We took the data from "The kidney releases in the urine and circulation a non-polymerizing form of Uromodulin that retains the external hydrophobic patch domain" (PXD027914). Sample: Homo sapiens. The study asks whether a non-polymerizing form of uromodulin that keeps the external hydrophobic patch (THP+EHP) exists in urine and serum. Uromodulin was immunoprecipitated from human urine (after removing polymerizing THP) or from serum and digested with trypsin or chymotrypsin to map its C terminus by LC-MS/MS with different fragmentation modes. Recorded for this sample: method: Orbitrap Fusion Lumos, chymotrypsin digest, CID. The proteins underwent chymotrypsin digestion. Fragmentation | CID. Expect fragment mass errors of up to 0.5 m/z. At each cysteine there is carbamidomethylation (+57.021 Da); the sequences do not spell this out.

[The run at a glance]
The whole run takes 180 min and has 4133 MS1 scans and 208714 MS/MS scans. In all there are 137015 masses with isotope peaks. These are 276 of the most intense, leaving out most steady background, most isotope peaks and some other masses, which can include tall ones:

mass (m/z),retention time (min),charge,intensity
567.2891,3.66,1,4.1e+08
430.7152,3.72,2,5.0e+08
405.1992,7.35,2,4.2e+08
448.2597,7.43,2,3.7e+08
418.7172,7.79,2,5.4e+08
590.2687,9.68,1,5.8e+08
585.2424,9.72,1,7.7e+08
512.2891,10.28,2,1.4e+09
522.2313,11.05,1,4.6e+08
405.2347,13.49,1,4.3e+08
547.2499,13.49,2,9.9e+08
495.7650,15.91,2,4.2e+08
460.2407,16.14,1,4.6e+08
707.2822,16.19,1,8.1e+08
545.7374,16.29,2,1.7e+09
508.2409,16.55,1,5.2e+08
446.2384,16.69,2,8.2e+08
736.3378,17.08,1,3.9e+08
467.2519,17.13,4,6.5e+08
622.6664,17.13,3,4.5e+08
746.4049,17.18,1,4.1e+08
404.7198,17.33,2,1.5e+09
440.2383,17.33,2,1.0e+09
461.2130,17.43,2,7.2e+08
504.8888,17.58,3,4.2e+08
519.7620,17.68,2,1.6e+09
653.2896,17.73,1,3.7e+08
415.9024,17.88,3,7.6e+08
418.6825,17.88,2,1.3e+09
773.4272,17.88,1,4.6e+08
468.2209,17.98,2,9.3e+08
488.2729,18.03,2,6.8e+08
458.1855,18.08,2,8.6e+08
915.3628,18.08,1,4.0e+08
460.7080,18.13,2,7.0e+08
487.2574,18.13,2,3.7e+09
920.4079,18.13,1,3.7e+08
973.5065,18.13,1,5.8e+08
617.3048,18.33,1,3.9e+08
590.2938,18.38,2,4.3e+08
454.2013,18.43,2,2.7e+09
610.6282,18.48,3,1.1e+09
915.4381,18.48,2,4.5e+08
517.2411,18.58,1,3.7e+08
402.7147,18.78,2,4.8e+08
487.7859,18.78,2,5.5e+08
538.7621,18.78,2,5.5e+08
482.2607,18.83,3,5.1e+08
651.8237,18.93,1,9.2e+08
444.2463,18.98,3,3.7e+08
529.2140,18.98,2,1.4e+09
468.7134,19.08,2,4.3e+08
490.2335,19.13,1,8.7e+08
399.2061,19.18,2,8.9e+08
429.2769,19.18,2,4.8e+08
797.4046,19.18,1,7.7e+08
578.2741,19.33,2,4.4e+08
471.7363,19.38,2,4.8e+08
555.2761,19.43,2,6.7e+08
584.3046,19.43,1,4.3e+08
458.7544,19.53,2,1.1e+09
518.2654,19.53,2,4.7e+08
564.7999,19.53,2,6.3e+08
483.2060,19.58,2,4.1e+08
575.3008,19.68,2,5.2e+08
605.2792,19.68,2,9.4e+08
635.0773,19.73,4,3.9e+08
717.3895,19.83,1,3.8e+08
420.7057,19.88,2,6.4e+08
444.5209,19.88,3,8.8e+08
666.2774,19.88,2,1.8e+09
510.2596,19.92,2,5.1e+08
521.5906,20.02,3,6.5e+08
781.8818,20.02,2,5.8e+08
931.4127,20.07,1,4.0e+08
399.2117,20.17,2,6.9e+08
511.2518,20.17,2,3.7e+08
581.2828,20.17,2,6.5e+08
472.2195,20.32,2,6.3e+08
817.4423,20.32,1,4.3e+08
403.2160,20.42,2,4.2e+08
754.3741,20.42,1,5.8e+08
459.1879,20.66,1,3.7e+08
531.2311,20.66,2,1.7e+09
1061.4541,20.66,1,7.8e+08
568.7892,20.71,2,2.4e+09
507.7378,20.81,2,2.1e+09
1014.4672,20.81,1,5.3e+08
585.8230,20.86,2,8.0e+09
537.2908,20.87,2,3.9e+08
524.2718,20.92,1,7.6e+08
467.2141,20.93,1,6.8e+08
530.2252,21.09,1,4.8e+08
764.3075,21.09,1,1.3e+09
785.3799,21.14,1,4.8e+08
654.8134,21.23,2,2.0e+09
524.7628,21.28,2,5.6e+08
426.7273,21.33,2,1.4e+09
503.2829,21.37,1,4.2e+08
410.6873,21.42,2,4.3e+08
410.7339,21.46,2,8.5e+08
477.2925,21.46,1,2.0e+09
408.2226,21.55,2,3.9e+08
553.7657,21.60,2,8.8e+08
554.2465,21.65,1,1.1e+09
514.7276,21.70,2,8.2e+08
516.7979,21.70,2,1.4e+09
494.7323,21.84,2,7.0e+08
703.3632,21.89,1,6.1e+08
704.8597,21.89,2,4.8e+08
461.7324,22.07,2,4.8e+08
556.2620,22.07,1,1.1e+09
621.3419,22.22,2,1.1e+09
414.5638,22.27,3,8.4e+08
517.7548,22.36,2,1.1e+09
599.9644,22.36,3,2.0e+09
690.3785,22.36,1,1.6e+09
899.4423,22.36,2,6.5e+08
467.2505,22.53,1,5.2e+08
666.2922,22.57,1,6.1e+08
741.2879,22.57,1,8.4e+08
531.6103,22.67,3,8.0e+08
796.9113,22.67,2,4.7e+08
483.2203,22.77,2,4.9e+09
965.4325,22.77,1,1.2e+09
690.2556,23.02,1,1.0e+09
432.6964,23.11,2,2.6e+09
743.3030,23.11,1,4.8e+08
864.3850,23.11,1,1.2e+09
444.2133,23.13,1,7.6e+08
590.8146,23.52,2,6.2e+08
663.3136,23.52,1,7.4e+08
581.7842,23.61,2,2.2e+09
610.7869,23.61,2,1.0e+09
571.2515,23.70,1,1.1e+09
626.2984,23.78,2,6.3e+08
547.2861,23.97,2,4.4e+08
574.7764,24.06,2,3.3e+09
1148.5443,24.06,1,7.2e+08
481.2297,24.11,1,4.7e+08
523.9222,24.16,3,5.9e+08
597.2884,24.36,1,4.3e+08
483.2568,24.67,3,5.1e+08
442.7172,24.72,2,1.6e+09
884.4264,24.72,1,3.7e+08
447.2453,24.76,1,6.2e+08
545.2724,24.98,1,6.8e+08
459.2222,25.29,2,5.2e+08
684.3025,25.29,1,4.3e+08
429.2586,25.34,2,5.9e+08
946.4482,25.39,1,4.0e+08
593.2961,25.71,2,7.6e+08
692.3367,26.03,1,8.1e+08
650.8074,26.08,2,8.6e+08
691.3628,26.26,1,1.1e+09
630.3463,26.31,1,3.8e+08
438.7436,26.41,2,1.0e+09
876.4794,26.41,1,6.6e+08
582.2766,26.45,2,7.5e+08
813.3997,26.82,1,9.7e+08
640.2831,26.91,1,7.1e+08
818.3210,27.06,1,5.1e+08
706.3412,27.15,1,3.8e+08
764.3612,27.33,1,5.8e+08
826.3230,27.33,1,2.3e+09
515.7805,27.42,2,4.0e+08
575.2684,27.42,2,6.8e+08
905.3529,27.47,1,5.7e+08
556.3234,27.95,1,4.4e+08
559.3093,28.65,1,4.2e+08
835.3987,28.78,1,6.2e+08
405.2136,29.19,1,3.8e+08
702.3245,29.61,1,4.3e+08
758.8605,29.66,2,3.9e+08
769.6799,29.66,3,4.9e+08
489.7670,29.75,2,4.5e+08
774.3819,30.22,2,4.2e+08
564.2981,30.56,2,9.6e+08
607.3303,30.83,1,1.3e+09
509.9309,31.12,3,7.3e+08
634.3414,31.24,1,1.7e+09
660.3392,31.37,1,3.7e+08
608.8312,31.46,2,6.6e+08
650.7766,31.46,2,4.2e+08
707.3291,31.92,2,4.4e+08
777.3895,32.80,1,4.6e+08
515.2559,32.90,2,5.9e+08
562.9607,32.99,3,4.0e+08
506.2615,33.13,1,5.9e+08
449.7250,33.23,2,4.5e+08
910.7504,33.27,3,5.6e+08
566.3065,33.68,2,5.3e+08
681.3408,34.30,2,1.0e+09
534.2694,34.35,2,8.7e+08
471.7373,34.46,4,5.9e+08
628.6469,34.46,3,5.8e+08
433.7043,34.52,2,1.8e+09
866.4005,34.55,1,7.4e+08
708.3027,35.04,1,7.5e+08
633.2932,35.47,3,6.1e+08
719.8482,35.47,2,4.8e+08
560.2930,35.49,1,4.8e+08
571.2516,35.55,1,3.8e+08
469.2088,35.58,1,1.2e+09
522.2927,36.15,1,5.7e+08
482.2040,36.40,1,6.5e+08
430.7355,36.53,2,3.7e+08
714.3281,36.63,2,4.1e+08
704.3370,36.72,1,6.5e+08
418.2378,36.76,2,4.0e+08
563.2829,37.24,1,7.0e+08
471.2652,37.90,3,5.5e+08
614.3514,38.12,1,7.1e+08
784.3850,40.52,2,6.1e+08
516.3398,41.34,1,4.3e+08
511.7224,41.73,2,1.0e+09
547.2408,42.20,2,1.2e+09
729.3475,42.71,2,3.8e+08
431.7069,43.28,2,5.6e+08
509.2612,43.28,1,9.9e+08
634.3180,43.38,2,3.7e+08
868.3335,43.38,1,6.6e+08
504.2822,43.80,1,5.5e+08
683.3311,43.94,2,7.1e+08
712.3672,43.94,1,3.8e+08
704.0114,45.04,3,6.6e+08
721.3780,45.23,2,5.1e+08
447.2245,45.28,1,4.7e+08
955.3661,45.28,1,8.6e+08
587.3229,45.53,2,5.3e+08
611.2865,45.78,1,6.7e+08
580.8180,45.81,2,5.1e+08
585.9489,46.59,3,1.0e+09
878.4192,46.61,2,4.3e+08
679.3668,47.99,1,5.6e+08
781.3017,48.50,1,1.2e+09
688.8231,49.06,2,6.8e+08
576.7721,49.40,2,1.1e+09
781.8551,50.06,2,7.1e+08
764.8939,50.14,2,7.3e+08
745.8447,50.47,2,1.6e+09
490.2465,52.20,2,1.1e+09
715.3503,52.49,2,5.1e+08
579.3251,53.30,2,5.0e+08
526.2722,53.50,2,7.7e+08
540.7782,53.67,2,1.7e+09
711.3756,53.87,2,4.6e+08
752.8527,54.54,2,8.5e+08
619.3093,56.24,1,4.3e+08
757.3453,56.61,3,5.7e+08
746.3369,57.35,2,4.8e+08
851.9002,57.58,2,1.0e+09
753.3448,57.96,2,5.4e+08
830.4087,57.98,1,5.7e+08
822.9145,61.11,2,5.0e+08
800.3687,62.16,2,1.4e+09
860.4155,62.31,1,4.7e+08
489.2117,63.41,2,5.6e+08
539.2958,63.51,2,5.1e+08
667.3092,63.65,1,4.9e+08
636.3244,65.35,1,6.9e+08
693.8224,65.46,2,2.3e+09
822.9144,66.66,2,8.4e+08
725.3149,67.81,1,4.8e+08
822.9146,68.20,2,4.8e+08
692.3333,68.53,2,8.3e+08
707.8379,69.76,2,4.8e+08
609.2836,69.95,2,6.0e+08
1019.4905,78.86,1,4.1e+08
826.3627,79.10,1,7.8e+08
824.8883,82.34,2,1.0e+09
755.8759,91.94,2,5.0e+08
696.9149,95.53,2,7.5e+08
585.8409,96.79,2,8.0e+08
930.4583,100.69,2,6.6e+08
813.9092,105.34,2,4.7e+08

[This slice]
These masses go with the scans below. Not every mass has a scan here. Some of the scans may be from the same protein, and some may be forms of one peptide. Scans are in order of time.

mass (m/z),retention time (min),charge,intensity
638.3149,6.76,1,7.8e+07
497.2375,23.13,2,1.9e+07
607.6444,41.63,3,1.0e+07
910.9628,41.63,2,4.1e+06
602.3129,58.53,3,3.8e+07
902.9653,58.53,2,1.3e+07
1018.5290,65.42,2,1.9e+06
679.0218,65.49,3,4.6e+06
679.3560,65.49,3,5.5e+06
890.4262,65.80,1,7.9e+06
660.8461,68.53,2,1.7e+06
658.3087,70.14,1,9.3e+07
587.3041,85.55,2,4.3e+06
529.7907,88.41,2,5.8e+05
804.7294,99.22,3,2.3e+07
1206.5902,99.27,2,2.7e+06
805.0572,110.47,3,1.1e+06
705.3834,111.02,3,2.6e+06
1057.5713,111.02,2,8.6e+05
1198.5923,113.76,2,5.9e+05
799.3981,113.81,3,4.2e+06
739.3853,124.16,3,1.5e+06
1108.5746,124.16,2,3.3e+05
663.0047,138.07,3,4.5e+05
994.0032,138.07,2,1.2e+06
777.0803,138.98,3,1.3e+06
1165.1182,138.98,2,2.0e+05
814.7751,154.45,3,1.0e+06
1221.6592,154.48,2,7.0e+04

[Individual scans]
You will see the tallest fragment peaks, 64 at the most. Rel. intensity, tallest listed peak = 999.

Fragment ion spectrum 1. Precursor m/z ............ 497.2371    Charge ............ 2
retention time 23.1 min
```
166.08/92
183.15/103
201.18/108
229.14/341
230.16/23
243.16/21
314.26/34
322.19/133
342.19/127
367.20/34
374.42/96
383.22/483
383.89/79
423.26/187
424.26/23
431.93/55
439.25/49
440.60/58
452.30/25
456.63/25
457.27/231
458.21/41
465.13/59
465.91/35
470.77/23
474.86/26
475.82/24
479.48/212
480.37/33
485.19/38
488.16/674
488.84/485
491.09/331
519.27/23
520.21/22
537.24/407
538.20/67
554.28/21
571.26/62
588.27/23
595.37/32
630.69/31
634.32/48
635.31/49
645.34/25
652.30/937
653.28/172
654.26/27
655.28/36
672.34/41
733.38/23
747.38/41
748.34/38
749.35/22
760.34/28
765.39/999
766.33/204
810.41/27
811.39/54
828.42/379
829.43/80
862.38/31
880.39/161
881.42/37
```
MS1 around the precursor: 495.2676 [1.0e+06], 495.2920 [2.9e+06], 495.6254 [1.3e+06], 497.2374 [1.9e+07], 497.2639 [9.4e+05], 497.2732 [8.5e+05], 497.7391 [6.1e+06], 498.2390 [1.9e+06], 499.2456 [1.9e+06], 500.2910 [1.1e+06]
Proposed sequence: LDIDNTRM[+15.9949]
Match probability: 99%
Identified fragments: y1 166.08; a2 201.18; b2 229.14; a3 314.26; y2 322.19; b3 342.19; y6-H2O^2 374.42; y6^2 383.22; y3 423.26; y3 isotope 424.26; b4-H2O 439.25; b4 457.27; b4 isotope 458.21; prec-H2O^2 488.16; y4-H2O 519.27; y4 537.24; y4 isotope 538.20; b5-NH3 554.28; b5 571.26; y5-H2O 634.32; y5-NH3 635.31; y5 652.30; y5 isotope 653.28; b6-NH3 655.28; b6 672.34; y6-H2O 747.38; y6 765.39; y6 isotope 766.33; b7-H2O 810.41; b7-NH3 811.39; b7 828.42; b7 isotope 829.43; y7-H2O 862.38; y7 880.39; y7 isotope 881.42

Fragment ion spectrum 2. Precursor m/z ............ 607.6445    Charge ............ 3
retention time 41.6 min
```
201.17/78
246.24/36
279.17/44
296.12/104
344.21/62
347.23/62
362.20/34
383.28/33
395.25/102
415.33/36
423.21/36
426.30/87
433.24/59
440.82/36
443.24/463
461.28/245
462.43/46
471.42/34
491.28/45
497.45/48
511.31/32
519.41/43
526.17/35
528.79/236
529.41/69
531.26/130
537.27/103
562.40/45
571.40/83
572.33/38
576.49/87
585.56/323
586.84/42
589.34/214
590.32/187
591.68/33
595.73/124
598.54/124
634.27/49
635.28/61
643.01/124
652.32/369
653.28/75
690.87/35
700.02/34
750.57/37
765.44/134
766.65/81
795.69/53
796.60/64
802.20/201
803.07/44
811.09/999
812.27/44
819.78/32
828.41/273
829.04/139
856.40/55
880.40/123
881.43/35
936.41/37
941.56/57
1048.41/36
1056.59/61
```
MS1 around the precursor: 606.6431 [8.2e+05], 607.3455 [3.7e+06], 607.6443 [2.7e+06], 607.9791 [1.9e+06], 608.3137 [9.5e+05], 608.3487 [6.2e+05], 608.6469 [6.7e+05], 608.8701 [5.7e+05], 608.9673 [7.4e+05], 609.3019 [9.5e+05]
Against scan 1, the neutral mass is about 827.45 Da heavier. Recurring here: that scan's y3, y4, y5, y6, y6^2 and y7. Shifted by that mass: that scan's b2 to 1056.59 (b10 here).
Proposed sequence: TVGNNKTLLDIDNTRM[+15.9949]
Match probability: 99%
Identified fragments: b2 201.17; a4 344.21; y6^2 383.28; y3 423.21; b9^2 471.42; y8^2 497.45; b10^2 528.79; y4 537.27; b11-H2O^2 576.49; b11^2 585.56; y5-NH3 635.28; b12^2 643.01; y5 652.32; y5 isotope 653.28; b13^2 700.02; b14^2 750.57; y6 765.44; y14^2 811.09; b8 or b15^2 828.41; y7 880.40; y7 isotope 881.43; b9 941.56; b10 1056.59

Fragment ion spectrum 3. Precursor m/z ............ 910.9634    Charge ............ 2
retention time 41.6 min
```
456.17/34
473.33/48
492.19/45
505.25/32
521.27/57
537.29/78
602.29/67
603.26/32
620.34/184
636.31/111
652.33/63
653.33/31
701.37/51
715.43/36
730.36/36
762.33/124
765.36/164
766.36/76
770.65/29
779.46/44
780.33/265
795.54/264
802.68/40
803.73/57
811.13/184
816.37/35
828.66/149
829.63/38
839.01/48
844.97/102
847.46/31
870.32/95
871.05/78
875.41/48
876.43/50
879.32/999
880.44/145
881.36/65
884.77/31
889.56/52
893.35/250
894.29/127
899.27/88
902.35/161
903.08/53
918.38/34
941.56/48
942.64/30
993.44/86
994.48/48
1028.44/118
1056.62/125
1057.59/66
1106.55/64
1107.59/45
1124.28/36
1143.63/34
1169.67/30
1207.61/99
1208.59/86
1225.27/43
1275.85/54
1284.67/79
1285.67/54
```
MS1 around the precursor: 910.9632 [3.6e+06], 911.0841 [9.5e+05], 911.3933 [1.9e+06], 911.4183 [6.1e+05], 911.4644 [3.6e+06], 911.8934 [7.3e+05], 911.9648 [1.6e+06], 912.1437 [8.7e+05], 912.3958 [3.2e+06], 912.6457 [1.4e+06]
Same neutral mass as scan 2, at another charge and at about the same time. Shared peaks include that scan's b9, b10, y4, y5, y6, y7 and y14^2.
Proposed sequence: TVGNNKTLLDIDNTRM[+15.9949]
Match probability: 99%
Identified fragments: y4 537.29; y5 652.33; y5 isotope 653.33; b7 715.43; y6 765.36; y6 isotope 766.36; y14^2 811.13; b15^2 or b8 828.66; y7 880.44; y7 isotope 881.36; b9 941.56; b9 isotope 942.64; y8 993.44; y8 isotope 994.48; b10 1056.62; b10 isotope 1057.59; y9 1106.55; y9 isotope 1107.59; b11 1169.67; y10 1207.61; y10 isotope 1208.59; b12 1284.67; b12 isotope 1285.67

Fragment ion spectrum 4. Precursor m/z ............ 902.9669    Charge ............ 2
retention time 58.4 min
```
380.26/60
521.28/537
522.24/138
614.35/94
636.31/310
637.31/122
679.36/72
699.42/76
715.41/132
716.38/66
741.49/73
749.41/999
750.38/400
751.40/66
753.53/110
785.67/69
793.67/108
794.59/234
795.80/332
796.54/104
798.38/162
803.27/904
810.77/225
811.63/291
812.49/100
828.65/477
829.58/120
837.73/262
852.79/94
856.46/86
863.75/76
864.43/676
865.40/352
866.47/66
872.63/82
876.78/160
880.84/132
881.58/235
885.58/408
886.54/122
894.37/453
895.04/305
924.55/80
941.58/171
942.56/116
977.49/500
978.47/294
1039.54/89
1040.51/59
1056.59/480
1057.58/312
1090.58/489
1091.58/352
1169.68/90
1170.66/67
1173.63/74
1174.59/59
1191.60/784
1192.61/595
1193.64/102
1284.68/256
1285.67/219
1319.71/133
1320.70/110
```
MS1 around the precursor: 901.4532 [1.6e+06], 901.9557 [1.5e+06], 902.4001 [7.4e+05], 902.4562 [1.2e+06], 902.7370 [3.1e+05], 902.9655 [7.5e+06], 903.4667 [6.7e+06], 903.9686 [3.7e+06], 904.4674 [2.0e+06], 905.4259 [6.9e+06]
Against scan 2, the neutral mass is about 15.99 Da lighter. Shared peaks include that scan's b9 and b10. Moved by the same mass, divided by the ion's charge: scan 2's y4 to 521.28, y5 to 636.31, y6 to 749.41, y7 to 864.43, y14^2 to 803.27.
Proposed sequence: TVGNNKTLLDIDNTRM
Match probability: 99%
Identified fragments: y4 521.28; y4 isotope 522.24; b6 614.35; y5 636.31; y5 isotope 637.31; b7 715.41; b7 isotope 716.38; y6 749.41; y6 isotope 750.38; y14^2 803.27; b15^2 or b8 828.65; y7 864.43; y7 isotope 865.40; prec-H2O^2 894.37; b9-NH3 924.55; b9 941.58; b9 isotope 942.56; y8 977.49; y8 isotope 978.47; b10-NH3 1039.54; b10-NH3 isotope 1040.51; b10 1056.59; b10 isotope 1057.58; y9 1090.58; y9 isotope 1091.58; b11 1169.68; b11 isotope 1170.66; y10-H2O 1173.63; y10 1191.60; y10 isotope 1192.61; b12 1284.68; b12 isotope 1285.67; y11 1319.71; y11 isotope 1320.70

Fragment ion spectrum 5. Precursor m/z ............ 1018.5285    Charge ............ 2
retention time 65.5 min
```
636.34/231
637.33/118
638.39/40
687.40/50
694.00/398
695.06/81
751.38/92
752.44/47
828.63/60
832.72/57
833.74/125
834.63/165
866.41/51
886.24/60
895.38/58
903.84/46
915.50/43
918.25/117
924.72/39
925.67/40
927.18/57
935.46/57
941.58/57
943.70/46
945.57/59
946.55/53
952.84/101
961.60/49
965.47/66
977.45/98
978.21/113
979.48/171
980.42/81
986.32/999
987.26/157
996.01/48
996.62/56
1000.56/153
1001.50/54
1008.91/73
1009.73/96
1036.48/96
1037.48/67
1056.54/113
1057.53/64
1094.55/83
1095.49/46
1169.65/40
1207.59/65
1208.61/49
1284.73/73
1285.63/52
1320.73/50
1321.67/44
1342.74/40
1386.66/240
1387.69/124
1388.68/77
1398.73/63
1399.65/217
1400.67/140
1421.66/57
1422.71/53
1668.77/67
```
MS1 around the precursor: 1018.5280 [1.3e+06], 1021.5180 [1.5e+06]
Proposed sequence: TVGNNKTLLDIDNTRM[+15.9949]TL selected as M+1
Match probability: 99%
Identified fragments: y5 637.33; y5 isotope 638.39; a7 687.40; y6 751.38; y6 isotope 752.44; y7 866.41; y16^2 918.25; b9 941.58; y8 979.48; y8 isotope 980.42; b10 1056.54; b10 isotope 1057.53; y9 1094.55; y9 isotope 1095.49; b11 1169.65; y10 1207.59; y10 isotope 1208.61; b12 1284.73; b12 isotope 1285.63; y11 1320.73; y11 isotope 1321.67; b13 1398.73; y12 1421.66; y12 isotope 1422.71

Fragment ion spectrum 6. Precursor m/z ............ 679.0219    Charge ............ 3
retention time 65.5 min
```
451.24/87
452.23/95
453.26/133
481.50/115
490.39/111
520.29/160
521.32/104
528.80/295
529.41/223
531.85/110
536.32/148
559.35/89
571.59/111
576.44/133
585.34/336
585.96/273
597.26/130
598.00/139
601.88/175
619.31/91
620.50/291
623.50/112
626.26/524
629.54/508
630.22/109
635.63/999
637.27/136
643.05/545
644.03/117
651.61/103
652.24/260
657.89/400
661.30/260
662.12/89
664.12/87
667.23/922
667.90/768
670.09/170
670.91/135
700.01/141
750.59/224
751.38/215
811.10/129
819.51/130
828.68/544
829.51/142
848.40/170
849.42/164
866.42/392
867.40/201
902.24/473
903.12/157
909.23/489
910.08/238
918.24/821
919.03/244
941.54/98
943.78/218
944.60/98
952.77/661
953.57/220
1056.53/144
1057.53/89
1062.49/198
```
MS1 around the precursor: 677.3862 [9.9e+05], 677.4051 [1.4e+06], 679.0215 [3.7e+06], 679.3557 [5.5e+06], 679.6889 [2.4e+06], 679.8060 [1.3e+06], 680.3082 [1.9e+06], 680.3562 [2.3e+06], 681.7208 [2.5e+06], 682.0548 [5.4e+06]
Against scan 3, this peptide measures about 214.13 Da heavier. Recurring here: scan 3's b9 and b10. Moved by the same mass, divided by the ion's charge: that scan's y5 to 866.42 (y7 here), y14^2 to 918.24 (y16^2 here).
Proposed sequence: TVGNNKTLLDIDNTRM[+15.9949]TL
Match probability: 99%
Identified fragments: b10^2 528.80; y4 536.32; b11^2 585.34; b6-NH3 597.26; b17^3 635.63; y5 637.27; b12^2 643.05; b13^2 700.01; b14^2 750.59; b15^2 828.68; y7-H2O 848.40; y7 866.42; y7 isotope 867.40; b16^2 902.24; y16^2 918.24; b9 941.54; b17^2 952.77; b10 1056.53; b10 isotope 1057.53

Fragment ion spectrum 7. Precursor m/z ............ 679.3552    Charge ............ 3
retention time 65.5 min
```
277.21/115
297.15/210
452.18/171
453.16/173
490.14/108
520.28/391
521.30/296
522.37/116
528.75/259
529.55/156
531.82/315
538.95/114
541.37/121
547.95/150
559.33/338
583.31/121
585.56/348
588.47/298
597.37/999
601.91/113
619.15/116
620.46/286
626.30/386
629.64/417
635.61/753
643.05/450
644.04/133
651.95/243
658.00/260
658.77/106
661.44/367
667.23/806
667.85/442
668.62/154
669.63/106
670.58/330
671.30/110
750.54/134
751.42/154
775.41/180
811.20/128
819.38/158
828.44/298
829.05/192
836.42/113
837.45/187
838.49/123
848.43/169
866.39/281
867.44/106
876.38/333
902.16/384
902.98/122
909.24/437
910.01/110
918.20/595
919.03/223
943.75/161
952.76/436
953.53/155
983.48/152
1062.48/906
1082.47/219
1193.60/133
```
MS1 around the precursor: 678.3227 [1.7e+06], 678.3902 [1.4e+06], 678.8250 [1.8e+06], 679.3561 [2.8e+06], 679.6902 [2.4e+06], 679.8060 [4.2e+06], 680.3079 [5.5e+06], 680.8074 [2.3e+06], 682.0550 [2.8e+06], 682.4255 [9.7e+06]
Proposed sequence: TVGNNKTLLDIDNTRM[+15.9949]TL selected as M+1
Match probability: 99%
Identified fragments: b10^2 528.75; y9^2 547.95; b11^2 585.56; b16^3 601.91; b17^3 635.61; b12^2 643.05; b14^2 750.54; y6 751.42; y13^2 775.41; b8 or b15^2 828.44; y7-H2O 848.43; y7 866.39; y7 isotope 867.44; b16^2 902.16; y16^2 918.20; b17^2 952.76

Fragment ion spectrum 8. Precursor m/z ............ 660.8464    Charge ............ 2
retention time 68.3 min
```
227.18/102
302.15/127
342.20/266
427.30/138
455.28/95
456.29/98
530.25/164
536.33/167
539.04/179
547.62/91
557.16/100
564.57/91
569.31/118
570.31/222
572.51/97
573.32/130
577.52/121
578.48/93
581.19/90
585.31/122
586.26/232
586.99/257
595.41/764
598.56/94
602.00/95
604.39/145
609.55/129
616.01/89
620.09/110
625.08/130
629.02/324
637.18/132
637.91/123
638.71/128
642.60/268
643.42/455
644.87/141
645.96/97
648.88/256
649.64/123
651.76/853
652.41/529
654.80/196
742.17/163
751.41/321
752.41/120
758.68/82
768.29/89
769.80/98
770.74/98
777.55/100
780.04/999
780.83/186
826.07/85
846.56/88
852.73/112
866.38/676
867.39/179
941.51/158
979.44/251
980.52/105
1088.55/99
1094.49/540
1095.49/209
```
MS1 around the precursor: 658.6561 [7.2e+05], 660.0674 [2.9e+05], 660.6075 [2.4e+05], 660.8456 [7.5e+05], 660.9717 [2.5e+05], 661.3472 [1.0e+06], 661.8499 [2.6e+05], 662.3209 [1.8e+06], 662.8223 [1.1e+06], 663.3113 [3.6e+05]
Relative to scan 6, the neutral mass is about 714.37 Da lighter. Recurring here: scan 6's y4, y5 and y7. Shifted by that mass: that scan's b9 to 227.18 (b2 here), b10 to 342.20 (b3 here).
Proposed sequence: LLDIDNTRM[+15.9949]TL
Match probability: 99%
Identified fragments: b2 227.18; b3 342.20; a4 427.30; b4 455.28; y4 536.33; b5 570.31; b10^2 or y10-H2O^2 595.41; y10^2 604.39; y5 637.18; prec-H2O^2 651.76; y6 751.41; y6 isotope 752.41; y7 866.38; y7 isotope 867.39; b8 941.51; y8 979.44; y8 isotope 980.52; b9 1088.55; y9 1094.49; y9 isotope 1095.49

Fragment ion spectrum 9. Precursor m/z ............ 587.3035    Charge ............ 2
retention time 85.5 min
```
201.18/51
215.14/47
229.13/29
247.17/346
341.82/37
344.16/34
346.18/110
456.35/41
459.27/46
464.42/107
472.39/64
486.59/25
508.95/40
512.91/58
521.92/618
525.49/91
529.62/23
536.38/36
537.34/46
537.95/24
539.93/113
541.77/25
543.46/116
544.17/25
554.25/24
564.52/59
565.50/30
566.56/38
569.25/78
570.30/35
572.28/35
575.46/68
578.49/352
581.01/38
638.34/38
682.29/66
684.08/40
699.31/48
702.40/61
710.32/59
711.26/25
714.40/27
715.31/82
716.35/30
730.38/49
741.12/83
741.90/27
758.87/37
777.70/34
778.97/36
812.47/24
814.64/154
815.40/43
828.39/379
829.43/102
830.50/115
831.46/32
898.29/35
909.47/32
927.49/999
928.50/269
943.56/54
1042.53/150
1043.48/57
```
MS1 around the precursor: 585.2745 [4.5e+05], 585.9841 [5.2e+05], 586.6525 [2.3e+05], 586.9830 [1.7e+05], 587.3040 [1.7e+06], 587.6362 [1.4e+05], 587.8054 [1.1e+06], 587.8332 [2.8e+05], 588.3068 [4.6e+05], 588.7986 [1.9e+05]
Proposed sequence: DDLKDQIVDL
Match probability: 99%
Identified fragments: y2-H2O 229.13; y2 247.17; b3 344.16; y3 346.18; y4 459.27; b8^2 464.42; b9^2 521.92; prec-H2O^2 578.49; y6 702.40; b6 715.31; b6 isotope 716.35; y7-H2O 812.47; b7 828.39; b7 isotope 829.43; y7 830.50; y7 isotope 831.46; b8-H2O 909.47; b8 927.49; b8 isotope 928.50; y8 943.56; b9 1042.53; b9 isotope 1043.48

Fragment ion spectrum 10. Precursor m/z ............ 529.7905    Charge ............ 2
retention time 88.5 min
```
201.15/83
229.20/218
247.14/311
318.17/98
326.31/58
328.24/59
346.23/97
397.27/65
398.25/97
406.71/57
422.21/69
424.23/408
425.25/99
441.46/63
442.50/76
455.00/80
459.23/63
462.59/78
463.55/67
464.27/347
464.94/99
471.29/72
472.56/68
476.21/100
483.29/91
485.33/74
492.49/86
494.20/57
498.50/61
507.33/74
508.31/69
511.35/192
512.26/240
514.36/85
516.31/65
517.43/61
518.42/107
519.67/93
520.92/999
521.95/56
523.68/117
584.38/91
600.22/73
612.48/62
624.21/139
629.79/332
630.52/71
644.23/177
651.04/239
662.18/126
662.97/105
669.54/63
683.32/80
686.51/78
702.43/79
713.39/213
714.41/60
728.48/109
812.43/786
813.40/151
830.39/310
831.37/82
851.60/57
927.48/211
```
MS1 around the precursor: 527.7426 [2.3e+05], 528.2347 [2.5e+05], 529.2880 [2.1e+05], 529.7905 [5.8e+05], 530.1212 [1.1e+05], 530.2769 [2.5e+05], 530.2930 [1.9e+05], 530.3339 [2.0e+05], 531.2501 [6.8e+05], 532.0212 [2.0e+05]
Relative to scan 9, the neutral mass is about 115.03 Da lighter. Recurring here: that scan's y2, y3, y4, y6 and y7. Shifted by that mass: that scan's b3 to 229.20 (b2 here), b6 to 600.22 (b5 here), b7 to 713.39 (b6 here), b8 to 812.43 (b7 here), b9 to 927.48 (b8 here).
Proposed sequence: DLKDQIVDL
Match probability: 99%
Identified fragments: a2 201.15; b2 229.20; y2 247.14; y3-H2O 328.24; y3 346.23; y4 459.23; b8^2 464.27; prec-H2O^2 520.92; b5 600.22; y6 702.43; b6 713.39; b6 isotope 714.41; b7 812.43; y7 830.39; y7 isotope 831.37; b8 927.48

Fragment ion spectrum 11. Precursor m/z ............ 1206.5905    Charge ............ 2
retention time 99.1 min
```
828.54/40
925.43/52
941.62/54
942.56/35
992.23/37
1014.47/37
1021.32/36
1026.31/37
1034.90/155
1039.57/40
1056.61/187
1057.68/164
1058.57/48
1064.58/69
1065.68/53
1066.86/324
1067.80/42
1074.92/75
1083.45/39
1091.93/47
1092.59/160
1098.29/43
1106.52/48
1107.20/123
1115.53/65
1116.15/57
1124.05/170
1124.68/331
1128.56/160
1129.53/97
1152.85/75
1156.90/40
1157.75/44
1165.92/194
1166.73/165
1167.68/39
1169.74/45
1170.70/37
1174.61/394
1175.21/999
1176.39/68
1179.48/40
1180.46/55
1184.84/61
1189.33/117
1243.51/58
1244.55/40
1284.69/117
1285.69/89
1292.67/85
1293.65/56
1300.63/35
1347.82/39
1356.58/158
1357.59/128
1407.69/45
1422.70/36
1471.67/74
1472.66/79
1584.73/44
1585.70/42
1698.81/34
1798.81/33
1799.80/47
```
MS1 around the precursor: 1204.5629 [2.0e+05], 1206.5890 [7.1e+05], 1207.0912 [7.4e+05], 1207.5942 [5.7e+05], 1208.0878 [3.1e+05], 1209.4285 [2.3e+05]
Relative to scan 6, the neutral mass is about 377.12 Da heavier. The peaks in common include that scan's b9 and b10. Shifted by that mass, divided by the ion's charge: that scan's y5 to 1014.47 (y8 here), y7 to 1243.51 (y10 here), y16^2 to 1106.52 (y19^2 here).
Proposed sequence: TVGNNKTLLDIDNTRM[+15.9949]TLDDF
Match probability: 99%
Identified fragments: b8 828.54; b9 941.62; b9 isotope 942.56; y8 1014.47; b10-NH3 1039.57; b10 1056.61; b19^2 1066.86; y19^2 1106.52; b20^2 1124.05; y9 1128.56; y9 isotope 1129.53; b11 1169.74; b11 isotope 1170.70; y10 1243.51; y10 isotope 1244.55; b12 1284.69; b12 isotope 1285.69; y11 1356.58; y11 isotope 1357.59; y12 1471.67; y12 isotope 1472.66; y13 1584.73; y13 isotope 1585.70; y15 1798.81

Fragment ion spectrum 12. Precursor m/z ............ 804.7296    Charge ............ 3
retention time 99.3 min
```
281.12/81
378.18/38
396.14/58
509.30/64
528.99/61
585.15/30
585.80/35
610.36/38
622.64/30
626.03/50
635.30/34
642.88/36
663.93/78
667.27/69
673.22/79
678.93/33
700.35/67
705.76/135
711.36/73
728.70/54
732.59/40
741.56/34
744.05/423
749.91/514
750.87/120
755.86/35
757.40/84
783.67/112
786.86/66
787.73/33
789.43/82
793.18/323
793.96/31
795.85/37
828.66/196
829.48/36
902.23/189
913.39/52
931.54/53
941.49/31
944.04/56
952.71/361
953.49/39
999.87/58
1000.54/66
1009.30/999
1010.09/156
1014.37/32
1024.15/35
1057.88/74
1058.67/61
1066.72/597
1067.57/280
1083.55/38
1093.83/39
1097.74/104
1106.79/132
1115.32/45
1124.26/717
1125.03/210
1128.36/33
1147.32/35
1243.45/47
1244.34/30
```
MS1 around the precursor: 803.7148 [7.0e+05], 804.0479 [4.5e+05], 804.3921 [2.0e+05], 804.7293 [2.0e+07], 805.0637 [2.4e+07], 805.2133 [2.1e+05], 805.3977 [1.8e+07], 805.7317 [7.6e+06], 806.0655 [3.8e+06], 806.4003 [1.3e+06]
Same neutral mass as scan 11, in a different charge state and at about the same time. The peaks in common include that scan's b9, b19^2, b20^2, y10 and y19^2.
Proposed sequence: TVGNNKTLLDIDNTRM[+15.9949]TLDDF
Match probability: 99%
Identified fragments: y2 281.12; y3-H2O 378.18; y3 396.14; y4 509.30; b10^2 528.99; y5 610.36; b12^2 642.88; y11^2 678.93; b19-H2O^3 or b19-NH3^3 705.76; b20^3 749.91; y6 757.40; y13^2 793.18; b15^2 or b8 828.66; b16^2 902.23; y7 913.39; b9 941.49; b17^2 952.71; b18^2 1009.30; b19^2 1066.72; y19-H2O^2 1097.74; y19^2 1106.79; b20^2 1124.26; y10 1243.45; y10 isotope 1244.34

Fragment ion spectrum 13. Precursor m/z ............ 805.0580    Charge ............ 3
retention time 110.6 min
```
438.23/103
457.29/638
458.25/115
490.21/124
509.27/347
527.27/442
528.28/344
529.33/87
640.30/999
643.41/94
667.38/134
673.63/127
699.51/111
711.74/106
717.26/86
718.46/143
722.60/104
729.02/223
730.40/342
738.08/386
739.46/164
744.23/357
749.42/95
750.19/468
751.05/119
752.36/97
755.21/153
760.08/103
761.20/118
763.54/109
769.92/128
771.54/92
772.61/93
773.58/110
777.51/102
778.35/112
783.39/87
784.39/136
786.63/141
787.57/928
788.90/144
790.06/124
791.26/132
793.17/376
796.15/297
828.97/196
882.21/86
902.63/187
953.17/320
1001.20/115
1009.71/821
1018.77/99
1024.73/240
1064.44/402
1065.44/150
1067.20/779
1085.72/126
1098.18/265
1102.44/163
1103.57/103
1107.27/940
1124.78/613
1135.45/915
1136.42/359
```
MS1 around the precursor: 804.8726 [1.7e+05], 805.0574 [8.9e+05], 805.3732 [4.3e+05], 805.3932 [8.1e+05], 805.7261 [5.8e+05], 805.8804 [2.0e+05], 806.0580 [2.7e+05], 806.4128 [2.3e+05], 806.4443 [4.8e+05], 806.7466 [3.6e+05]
Proposed sequence: TVGNNKTLLDIDN[+0.9840]TRM[+15.9949]TLDDF
Match probability: 30%
Close rivals: TVGN[+0.9840]NKTLLDIDNTRM[+15.9949]TLDDF (30%); TVGNN[+0.9840]KTLLDIDNTRM[+15.9949]TLDDF (20%)
Identified fragments for the first candidate: y7^2 457.29; y4 509.27; b20^3 750.19; y13^2 793.17; b15^2 828.97; b16^2 902.63; b17^2 953.17; b18^2 1009.71; b19^2 1067.20; y19^2 1107.27; b20^2 1124.78

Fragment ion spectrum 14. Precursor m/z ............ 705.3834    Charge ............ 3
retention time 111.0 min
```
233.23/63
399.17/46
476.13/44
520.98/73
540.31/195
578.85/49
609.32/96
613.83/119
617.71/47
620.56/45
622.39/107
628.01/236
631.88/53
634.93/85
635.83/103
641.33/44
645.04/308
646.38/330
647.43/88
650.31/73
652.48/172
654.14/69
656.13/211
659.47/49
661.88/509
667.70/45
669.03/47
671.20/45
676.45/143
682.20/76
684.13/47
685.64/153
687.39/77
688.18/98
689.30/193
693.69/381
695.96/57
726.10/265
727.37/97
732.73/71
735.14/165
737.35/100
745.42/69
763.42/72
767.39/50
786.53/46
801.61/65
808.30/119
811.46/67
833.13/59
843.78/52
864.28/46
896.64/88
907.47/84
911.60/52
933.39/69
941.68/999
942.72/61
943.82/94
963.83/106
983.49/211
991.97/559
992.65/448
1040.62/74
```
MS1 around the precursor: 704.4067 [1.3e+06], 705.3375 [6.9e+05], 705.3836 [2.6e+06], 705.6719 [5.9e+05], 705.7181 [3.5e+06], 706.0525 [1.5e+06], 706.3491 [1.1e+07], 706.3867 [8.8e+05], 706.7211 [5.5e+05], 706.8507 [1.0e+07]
Proposed sequence: IDDLKDQIVDLTVGNNKTL
Match probability: 99%
Identified fragments: y2 233.23; b9^2 520.98; b11^2 or y12-H2O^2 634.93; y6 646.38; y6 isotope 647.43; b18^3 661.88; b12-H2O^2 676.45; b12^2 685.64; b13-H2O^2 726.10; y7-H2O 727.37; b13^2 735.14; y7 745.42; b14^2 763.42; b17^2 or b8 941.68; y17^2 943.82; b18-NH3^2 or b18-H2O^2 983.49; b18^2 991.97; b9 1040.62

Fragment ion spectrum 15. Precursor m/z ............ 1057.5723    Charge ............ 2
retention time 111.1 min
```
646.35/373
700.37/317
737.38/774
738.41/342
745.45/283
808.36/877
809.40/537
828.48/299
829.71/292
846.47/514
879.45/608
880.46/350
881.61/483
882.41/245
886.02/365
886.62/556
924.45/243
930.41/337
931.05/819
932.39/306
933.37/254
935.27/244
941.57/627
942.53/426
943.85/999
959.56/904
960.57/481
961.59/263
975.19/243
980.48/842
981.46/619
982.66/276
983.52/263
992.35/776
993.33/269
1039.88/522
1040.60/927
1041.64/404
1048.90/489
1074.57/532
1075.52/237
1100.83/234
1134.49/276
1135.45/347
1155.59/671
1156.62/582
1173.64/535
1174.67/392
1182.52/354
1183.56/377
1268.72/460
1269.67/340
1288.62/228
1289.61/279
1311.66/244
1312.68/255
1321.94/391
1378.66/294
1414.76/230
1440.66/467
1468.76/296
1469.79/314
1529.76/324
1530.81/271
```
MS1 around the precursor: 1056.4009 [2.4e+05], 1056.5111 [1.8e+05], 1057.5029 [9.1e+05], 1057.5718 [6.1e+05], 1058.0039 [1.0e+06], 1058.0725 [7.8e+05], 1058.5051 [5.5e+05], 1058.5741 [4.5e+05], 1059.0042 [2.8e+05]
Same neutral mass as scan 14, at another charge and at about the same time. The peaks in common include scan 14's b9, y6 and y7.
Proposed sequence: IDDLKDQIVDLTVGNNKTL
Match probability: 99%
Identified fragments: y6 646.35; b6 700.37; y7 745.45; b7 or y8-H2O 828.48; y8 846.47; y16^2 886.02; b8-NH3 924.45; b8 941.57; b8 isotope 942.53; y9 959.56; y9 isotope 960.57; b9 1040.60; b9 isotope 1041.64; prec-H2O^2 1048.90; y10 1074.57; y10 isotope 1075.52; b10 1155.59; b10 isotope 1156.62; y11 1173.64; y11 isotope 1174.67; b11 1268.72; b11 isotope 1269.67; y13 1414.76; b13 1468.76; b13 isotope 1469.79; y14 1529.76; y14 isotope 1530.81

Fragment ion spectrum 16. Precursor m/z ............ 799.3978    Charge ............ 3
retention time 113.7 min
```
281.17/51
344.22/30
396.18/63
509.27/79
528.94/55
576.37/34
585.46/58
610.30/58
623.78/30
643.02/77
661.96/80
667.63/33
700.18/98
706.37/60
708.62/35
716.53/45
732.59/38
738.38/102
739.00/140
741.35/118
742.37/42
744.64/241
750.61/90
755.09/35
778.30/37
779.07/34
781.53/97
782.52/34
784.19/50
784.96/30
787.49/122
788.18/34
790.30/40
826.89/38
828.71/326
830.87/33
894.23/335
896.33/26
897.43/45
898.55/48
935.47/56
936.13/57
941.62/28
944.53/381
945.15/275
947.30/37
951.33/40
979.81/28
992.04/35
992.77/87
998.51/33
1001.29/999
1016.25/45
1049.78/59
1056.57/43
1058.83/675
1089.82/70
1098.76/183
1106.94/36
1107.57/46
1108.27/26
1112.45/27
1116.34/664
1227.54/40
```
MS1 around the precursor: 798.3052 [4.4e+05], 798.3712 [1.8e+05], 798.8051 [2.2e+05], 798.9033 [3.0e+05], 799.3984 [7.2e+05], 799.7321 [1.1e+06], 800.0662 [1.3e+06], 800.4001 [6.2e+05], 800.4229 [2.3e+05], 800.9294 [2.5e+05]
Against scan 11, this peptide measures about 15.99 Da lighter. Recurring here: scan 11's b9 and b10. Shifted by that mass, divided by the ion's charge: scan 11's b19^2 to 1058.83, b20^2 to 1116.34, y8 to 998.51, y9 to 1112.45, y10 to 1227.54.
Proposed sequence: TVGNNKTLLDIDNTRMTLDDF
Match probability: 99%
Identified fragments: y2 281.17; a4 344.22; y3 396.18; y4 509.27; b10^2 528.94; b11^2 585.46; y5 610.30; b12^2 643.02; b13^2 700.18; y6 741.35; y6 isotope 742.37; b20^3 744.64; b14^2 750.61; b15^2 828.71; b16^2 894.23; y7 897.43; b9 941.62; b17^2 944.53; b18-NH3^2 992.77; y8 998.51; b18^2 1001.29; b10 1056.57; b19^2 1058.83; y19^2 1098.76; y9 1112.45; b20^2 1116.34; y10 1227.54

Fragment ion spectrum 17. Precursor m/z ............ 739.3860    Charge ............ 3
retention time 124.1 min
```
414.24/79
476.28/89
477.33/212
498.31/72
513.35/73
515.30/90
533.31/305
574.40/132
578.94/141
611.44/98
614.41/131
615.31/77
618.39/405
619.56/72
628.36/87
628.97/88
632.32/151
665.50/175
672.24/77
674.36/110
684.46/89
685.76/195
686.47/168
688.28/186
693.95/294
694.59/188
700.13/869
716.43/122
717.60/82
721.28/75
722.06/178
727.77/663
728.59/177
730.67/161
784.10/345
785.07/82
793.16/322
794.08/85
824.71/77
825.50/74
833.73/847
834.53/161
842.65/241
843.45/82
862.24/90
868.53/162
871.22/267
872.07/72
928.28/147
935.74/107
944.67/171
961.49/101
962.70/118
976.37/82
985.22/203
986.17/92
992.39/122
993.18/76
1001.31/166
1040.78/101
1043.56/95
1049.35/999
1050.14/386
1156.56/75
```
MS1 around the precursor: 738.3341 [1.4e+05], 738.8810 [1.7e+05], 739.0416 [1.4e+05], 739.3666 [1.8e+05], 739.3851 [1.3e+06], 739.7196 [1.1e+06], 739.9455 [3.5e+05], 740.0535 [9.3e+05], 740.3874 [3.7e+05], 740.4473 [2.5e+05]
Proposed sequence: NTIDDLKDQIVDLTVGNNKT
Match probability: 99%
Identified fragments: y4 476.28; y5-H2O 515.30; y5 533.31; y6-H2O 614.41; b11^2 628.36; y6 632.32; b6 672.24; b12^2 685.76; b19^3 or y13-H2O^2 700.13; b14-H2O^2 784.10; b14^2 793.16; b15-H2O^2 833.73; b15^2 842.65; b16^2 871.22; b17^2 928.28; y17^2 944.67; y9 961.49; b18^2 985.22; y18^2 1001.31; b9 1043.56; b19^2 1049.35; b10 1156.56

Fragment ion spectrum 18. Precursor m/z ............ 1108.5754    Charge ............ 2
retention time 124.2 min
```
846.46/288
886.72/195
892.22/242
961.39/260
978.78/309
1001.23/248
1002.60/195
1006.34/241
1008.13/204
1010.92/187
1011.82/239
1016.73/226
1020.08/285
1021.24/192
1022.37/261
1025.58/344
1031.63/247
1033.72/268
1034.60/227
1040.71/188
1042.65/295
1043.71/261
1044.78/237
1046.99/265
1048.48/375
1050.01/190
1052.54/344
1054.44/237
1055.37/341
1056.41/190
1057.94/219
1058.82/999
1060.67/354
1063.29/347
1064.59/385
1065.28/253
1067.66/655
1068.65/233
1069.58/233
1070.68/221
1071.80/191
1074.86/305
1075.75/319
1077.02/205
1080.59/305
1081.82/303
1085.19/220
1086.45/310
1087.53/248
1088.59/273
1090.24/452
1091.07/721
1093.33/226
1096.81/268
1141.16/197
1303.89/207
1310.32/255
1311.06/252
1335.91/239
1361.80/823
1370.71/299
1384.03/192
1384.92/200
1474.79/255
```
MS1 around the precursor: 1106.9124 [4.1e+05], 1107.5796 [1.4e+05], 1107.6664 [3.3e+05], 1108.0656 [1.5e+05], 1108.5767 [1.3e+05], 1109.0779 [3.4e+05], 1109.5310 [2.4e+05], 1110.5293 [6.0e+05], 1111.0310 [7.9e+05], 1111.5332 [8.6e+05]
Proposed sequence: NTIDDLKDQIVDLTVGNNKT
Match probability: 65%
Identified fragments: y8 846.46; y9 961.39; y18^2 1001.23; b9-H2O 1025.58; y10 1060.67; b12 1370.71

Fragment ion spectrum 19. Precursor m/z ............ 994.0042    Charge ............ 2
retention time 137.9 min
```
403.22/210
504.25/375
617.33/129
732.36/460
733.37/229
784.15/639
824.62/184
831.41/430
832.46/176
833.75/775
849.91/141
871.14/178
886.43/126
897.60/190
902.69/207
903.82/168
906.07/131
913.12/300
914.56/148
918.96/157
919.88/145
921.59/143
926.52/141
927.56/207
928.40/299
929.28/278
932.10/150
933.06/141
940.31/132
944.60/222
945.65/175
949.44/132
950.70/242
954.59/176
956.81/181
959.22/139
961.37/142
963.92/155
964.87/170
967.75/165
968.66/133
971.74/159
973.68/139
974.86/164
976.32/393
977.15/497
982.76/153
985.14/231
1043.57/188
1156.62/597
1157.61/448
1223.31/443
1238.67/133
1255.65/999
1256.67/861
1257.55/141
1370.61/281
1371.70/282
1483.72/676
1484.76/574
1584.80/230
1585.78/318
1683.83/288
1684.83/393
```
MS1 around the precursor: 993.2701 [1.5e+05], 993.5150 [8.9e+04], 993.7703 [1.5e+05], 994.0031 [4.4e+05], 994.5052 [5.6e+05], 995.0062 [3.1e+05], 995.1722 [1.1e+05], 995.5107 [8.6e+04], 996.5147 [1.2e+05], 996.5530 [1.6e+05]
Relative to scan 17, this peptide measures about 229.14 Da lighter. Recurring here: that scan's b9, b10 and b16^2. Moved by the same mass, divided by the ion's charge: scan 17's y6 to 403.22 (y4 here), y9 to 732.36 (y7 here), y18^2 to 886.43 (y16^2 here).
Proposed sequence: NTIDDLKDQIVDLTVGNN
Match probability: 99%
Identified fragments: y4 403.22; y5 504.25; y6 617.33; y7 732.36; y7 isotope 733.37; y8 831.41; y8 isotope 832.46; b16^2 871.14; y16^2 886.43; y9-H2O 926.52; y9 944.60; prec-H2O^2 985.14; b9 1043.57; b10 1156.62; b10 isotope 1157.61; b11-NH3 1238.67; b11 1255.65; b11 isotope 1256.67; b12 1370.61; b12 isotope 1371.70; b13 1483.72; b13 isotope 1484.76; b14 1584.80; b15 1683.83

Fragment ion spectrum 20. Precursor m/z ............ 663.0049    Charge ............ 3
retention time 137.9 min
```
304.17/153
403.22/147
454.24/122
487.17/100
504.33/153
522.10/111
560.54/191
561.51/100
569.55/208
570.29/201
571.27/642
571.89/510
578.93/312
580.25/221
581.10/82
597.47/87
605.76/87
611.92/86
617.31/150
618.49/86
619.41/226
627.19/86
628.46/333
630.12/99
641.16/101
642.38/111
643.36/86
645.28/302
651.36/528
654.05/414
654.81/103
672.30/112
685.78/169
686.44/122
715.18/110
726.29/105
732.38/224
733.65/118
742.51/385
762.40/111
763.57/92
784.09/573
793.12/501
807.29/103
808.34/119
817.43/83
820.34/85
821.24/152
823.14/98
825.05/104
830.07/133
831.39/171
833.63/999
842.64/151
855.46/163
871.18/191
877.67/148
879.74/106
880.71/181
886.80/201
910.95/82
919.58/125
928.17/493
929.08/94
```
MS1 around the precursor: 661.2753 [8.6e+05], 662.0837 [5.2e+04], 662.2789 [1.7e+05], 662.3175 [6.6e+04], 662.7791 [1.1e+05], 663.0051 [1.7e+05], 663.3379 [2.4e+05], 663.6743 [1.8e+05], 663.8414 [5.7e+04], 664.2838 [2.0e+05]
Same neutral mass as scan 19, in a different charge state and at about the same time. Recurring here: scan 19's b16^2, y4, y5, y6, y7, y8 and y16^2.
Proposed sequence: NTIDDLKDQIVDLTVGNN
Match probability: 99%
Identified fragments: y3 304.17; y4 403.22; y5 504.33; b10^2 578.93; y6 617.31; b11^2 628.46; b6 672.30; b12^2 685.78; y13^2 715.18; y7 732.38; b13^2 742.51; b14-H2O^2 784.09; b14^2 793.12; y15^2 830.07; y8 831.39; b15-H2O^2 833.63; b15^2 842.64; b16^2 871.18; y16^2 886.80; b17^2 928.17

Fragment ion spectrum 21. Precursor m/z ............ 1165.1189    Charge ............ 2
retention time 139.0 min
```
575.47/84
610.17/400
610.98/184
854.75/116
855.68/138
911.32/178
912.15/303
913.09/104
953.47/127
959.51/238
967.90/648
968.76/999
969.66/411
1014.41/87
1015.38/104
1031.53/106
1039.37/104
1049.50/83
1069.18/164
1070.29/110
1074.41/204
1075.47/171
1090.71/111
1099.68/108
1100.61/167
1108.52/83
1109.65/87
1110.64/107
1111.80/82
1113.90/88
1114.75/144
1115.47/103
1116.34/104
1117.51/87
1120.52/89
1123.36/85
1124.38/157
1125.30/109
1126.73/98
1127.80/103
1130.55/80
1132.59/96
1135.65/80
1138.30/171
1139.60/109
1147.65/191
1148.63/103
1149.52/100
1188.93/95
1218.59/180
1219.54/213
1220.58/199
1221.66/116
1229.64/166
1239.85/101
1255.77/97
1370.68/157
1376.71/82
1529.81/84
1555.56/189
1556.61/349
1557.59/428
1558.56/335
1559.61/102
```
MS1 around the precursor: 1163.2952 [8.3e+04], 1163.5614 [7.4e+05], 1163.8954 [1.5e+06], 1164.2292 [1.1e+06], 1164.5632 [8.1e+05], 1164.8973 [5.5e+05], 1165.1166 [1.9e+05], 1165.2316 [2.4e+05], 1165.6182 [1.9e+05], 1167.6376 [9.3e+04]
Against scan 15, this peptide measures about 215.09 Da heavier. Recurring here: that scan's y9, y10 and y14. Shifted by that mass: scan 15's b9 to 1255.77 (b11 here), b10 to 1370.68 (b12 here).
Proposed sequence: NTIDDLKDQIVDLTVGNNKTL
Match probability: 90%
Identified fragments: y9 959.51; a9 1015.38; y10 1074.41; y10 isotope 1075.47; b10-NH3 1139.60; b11 1255.77; b12 1370.68; y14 1529.81

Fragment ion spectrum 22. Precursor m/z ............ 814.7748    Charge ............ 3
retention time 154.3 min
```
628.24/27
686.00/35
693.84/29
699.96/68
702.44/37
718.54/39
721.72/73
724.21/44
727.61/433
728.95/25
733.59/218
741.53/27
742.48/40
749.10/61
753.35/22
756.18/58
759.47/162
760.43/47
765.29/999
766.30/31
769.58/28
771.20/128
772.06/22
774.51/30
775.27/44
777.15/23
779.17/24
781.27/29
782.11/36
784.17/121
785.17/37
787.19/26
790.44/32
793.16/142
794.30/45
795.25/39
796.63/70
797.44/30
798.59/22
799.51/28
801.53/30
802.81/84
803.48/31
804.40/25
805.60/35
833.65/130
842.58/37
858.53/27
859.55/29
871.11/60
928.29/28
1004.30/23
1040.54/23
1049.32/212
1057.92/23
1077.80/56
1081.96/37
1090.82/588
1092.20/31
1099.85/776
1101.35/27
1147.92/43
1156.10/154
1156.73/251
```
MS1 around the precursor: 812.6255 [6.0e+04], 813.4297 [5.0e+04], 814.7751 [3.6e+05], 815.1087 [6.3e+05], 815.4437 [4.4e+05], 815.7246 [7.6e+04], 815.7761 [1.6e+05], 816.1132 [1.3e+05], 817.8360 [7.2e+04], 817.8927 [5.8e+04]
Relative to scan 17, the neutral mass is about 226.17 Da heavier. The peaks in common include that scan's b14^2. Moved by the same mass: scan 17's y4 to 702.44 (y6 here), y5 to 759.47 (y7 here), y6 to 858.53 (y8 here).
Proposed sequence: NTIDDLKDQIVDLTVGNNKTLL
Match probability: 99%
Identified fragments: y6 702.44; b13-H2O^2 or b20^3 733.59; y7 759.47; y7 isotope 760.43; b14-H2O^2 784.17; b14^2 793.16; b15-H2O^2 833.65; y8 858.53; b20-H2O^2 1090.82; b20^2 1099.85; b21^2 1156.10

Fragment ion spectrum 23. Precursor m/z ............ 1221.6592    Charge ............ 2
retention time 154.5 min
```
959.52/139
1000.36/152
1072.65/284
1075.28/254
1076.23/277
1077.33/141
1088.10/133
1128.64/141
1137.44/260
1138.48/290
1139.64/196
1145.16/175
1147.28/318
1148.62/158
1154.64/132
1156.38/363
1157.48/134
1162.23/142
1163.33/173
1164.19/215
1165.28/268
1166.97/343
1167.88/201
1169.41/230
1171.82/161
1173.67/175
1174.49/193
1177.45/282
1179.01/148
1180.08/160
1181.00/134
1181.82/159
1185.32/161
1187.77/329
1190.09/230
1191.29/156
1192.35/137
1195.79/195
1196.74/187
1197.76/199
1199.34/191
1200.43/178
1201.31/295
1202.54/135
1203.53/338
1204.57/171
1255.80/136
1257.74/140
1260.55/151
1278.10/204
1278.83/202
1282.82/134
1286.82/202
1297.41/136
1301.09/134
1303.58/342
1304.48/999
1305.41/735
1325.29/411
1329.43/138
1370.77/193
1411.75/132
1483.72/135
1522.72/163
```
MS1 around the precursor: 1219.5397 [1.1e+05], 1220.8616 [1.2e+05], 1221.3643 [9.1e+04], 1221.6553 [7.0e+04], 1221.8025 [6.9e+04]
Relative to scan 21, this peptide measures about 113.08 Da heavier. Recurring here: scan 21's b11 and b12. Shifted by that mass: scan 21's y9 to 1072.65 (y10 here), y10 to 1187.77 (y11 here).
Proposed sequence: NTIDDLKDQIVDLTVGNNKTLL
Match probability: 90%
Identified fragments: y9 959.52; y10 1072.65; a10 1128.64; b10 or b21^2 1156.38; y11 1187.77; b11 1255.80; y12 1286.82; b12 1370.77; b13 1483.72

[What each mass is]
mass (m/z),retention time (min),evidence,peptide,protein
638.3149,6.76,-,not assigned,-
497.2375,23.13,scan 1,LDIDNTRM[+15.9949],"KRT9 (or a close relative), a contaminant"
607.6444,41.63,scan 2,TVGNNKTLLDIDNTRM[+15.9949],"KRT9 (or a close relative), a contaminant"
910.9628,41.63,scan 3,TVGNNKTLLDIDNTRM[+15.9949],"KRT9 (or a close relative), a contaminant"
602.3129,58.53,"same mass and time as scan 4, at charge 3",TVGNNKTLLDIDNTRM,"KRT9 (or a close relative), a contaminant"
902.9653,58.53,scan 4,TVGNNKTLLDIDNTRM,"KRT9 (or a close relative), a contaminant"
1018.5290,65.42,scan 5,TVGNNKTLLDIDNTRM[+15.9949]TL selected as M+1,"KRT9 (or a close relative), a contaminant"
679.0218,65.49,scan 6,TVGNNKTLLDIDNTRM[+15.9949]TL,"KRT9 (or a close relative), a contaminant"
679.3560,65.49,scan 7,TVGNNKTLLDIDNTRM[+15.9949]TL selected as M+1,"KRT9 (or a close relative), a contaminant"
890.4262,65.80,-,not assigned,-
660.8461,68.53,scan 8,LLDIDNTRM[+15.9949]TL,"KRT9 (or a close relative), a contaminant"
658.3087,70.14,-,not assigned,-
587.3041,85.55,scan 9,DDLKDQIVDL,"KRT9 (or a close relative), a contaminant"
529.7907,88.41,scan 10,DLKDQIVDL,"KRT9 (or a close relative), a contaminant"
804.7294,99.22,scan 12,TVGNNKTLLDIDNTRM[+15.9949]TLDDF,"KRT9 (or a close relative), a contaminant"
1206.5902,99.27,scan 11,TVGNNKTLLDIDNTRM[+15.9949]TLDDF,"KRT9 (or a close relative), a contaminant"
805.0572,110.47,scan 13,TVGNNKTLLDIDN[+0.9840]TRM[+15.9949]TLDDF (site uncertain),"KRT9 (or a close relative), a contaminant"
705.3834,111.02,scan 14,IDDLKDQIVDLTVGNNKTL,"KRT9 (or a close relative), a contaminant"
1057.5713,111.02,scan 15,IDDLKDQIVDLTVGNNKTL,"KRT9 (or a close relative), a contaminant"
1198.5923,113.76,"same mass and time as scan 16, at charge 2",TVGNNKTLLDIDNTRMTLDDF,"KRT9 (or a close relative), a contaminant"
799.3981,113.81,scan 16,TVGNNKTLLDIDNTRMTLDDF,"KRT9 (or a close relative), a contaminant"
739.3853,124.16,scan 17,NTIDDLKDQIVDLTVGNNKT,"KRT9 (or a close relative), a contaminant"
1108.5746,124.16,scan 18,NTIDDLKDQIVDLTVGNNKT (uncertain),"KRT9 (or a close relative), a contaminant, if the peptide is right"
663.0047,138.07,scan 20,NTIDDLKDQIVDLTVGNN,"KRT9 (or a close relative), a contaminant"
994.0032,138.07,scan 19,NTIDDLKDQIVDLTVGNN,"KRT9 (or a close relative), a contaminant"
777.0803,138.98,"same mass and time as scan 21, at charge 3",NTIDDLKDQIVDLTVGNNKTL,"KRT9 (or a close relative), a contaminant"
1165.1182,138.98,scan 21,NTIDDLKDQIVDLTVGNNKTL,"KRT9 (or a close relative), a contaminant"
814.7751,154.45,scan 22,NTIDDLKDQIVDLTVGNNKTLL,"KRT9 (or a close relative), a contaminant"
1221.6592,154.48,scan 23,NTIDDLKDQIVDLTVGNNKTLL,"KRT9 (or a close relative), a contaminant"

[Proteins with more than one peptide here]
- Scans 1, 2, 3, 4, 5, 6, 7, 8, 9, 10, 11, 12, 13, 14, 15, 16, 17, 19, 20, 21, 22 and 23: 12 peptides of Keratin, type I cytoskeletal 9 (KRT9, P35527), a common contaminant. These scans cover residues 206-239 of its 623 residues. Scan 18 may belong here too.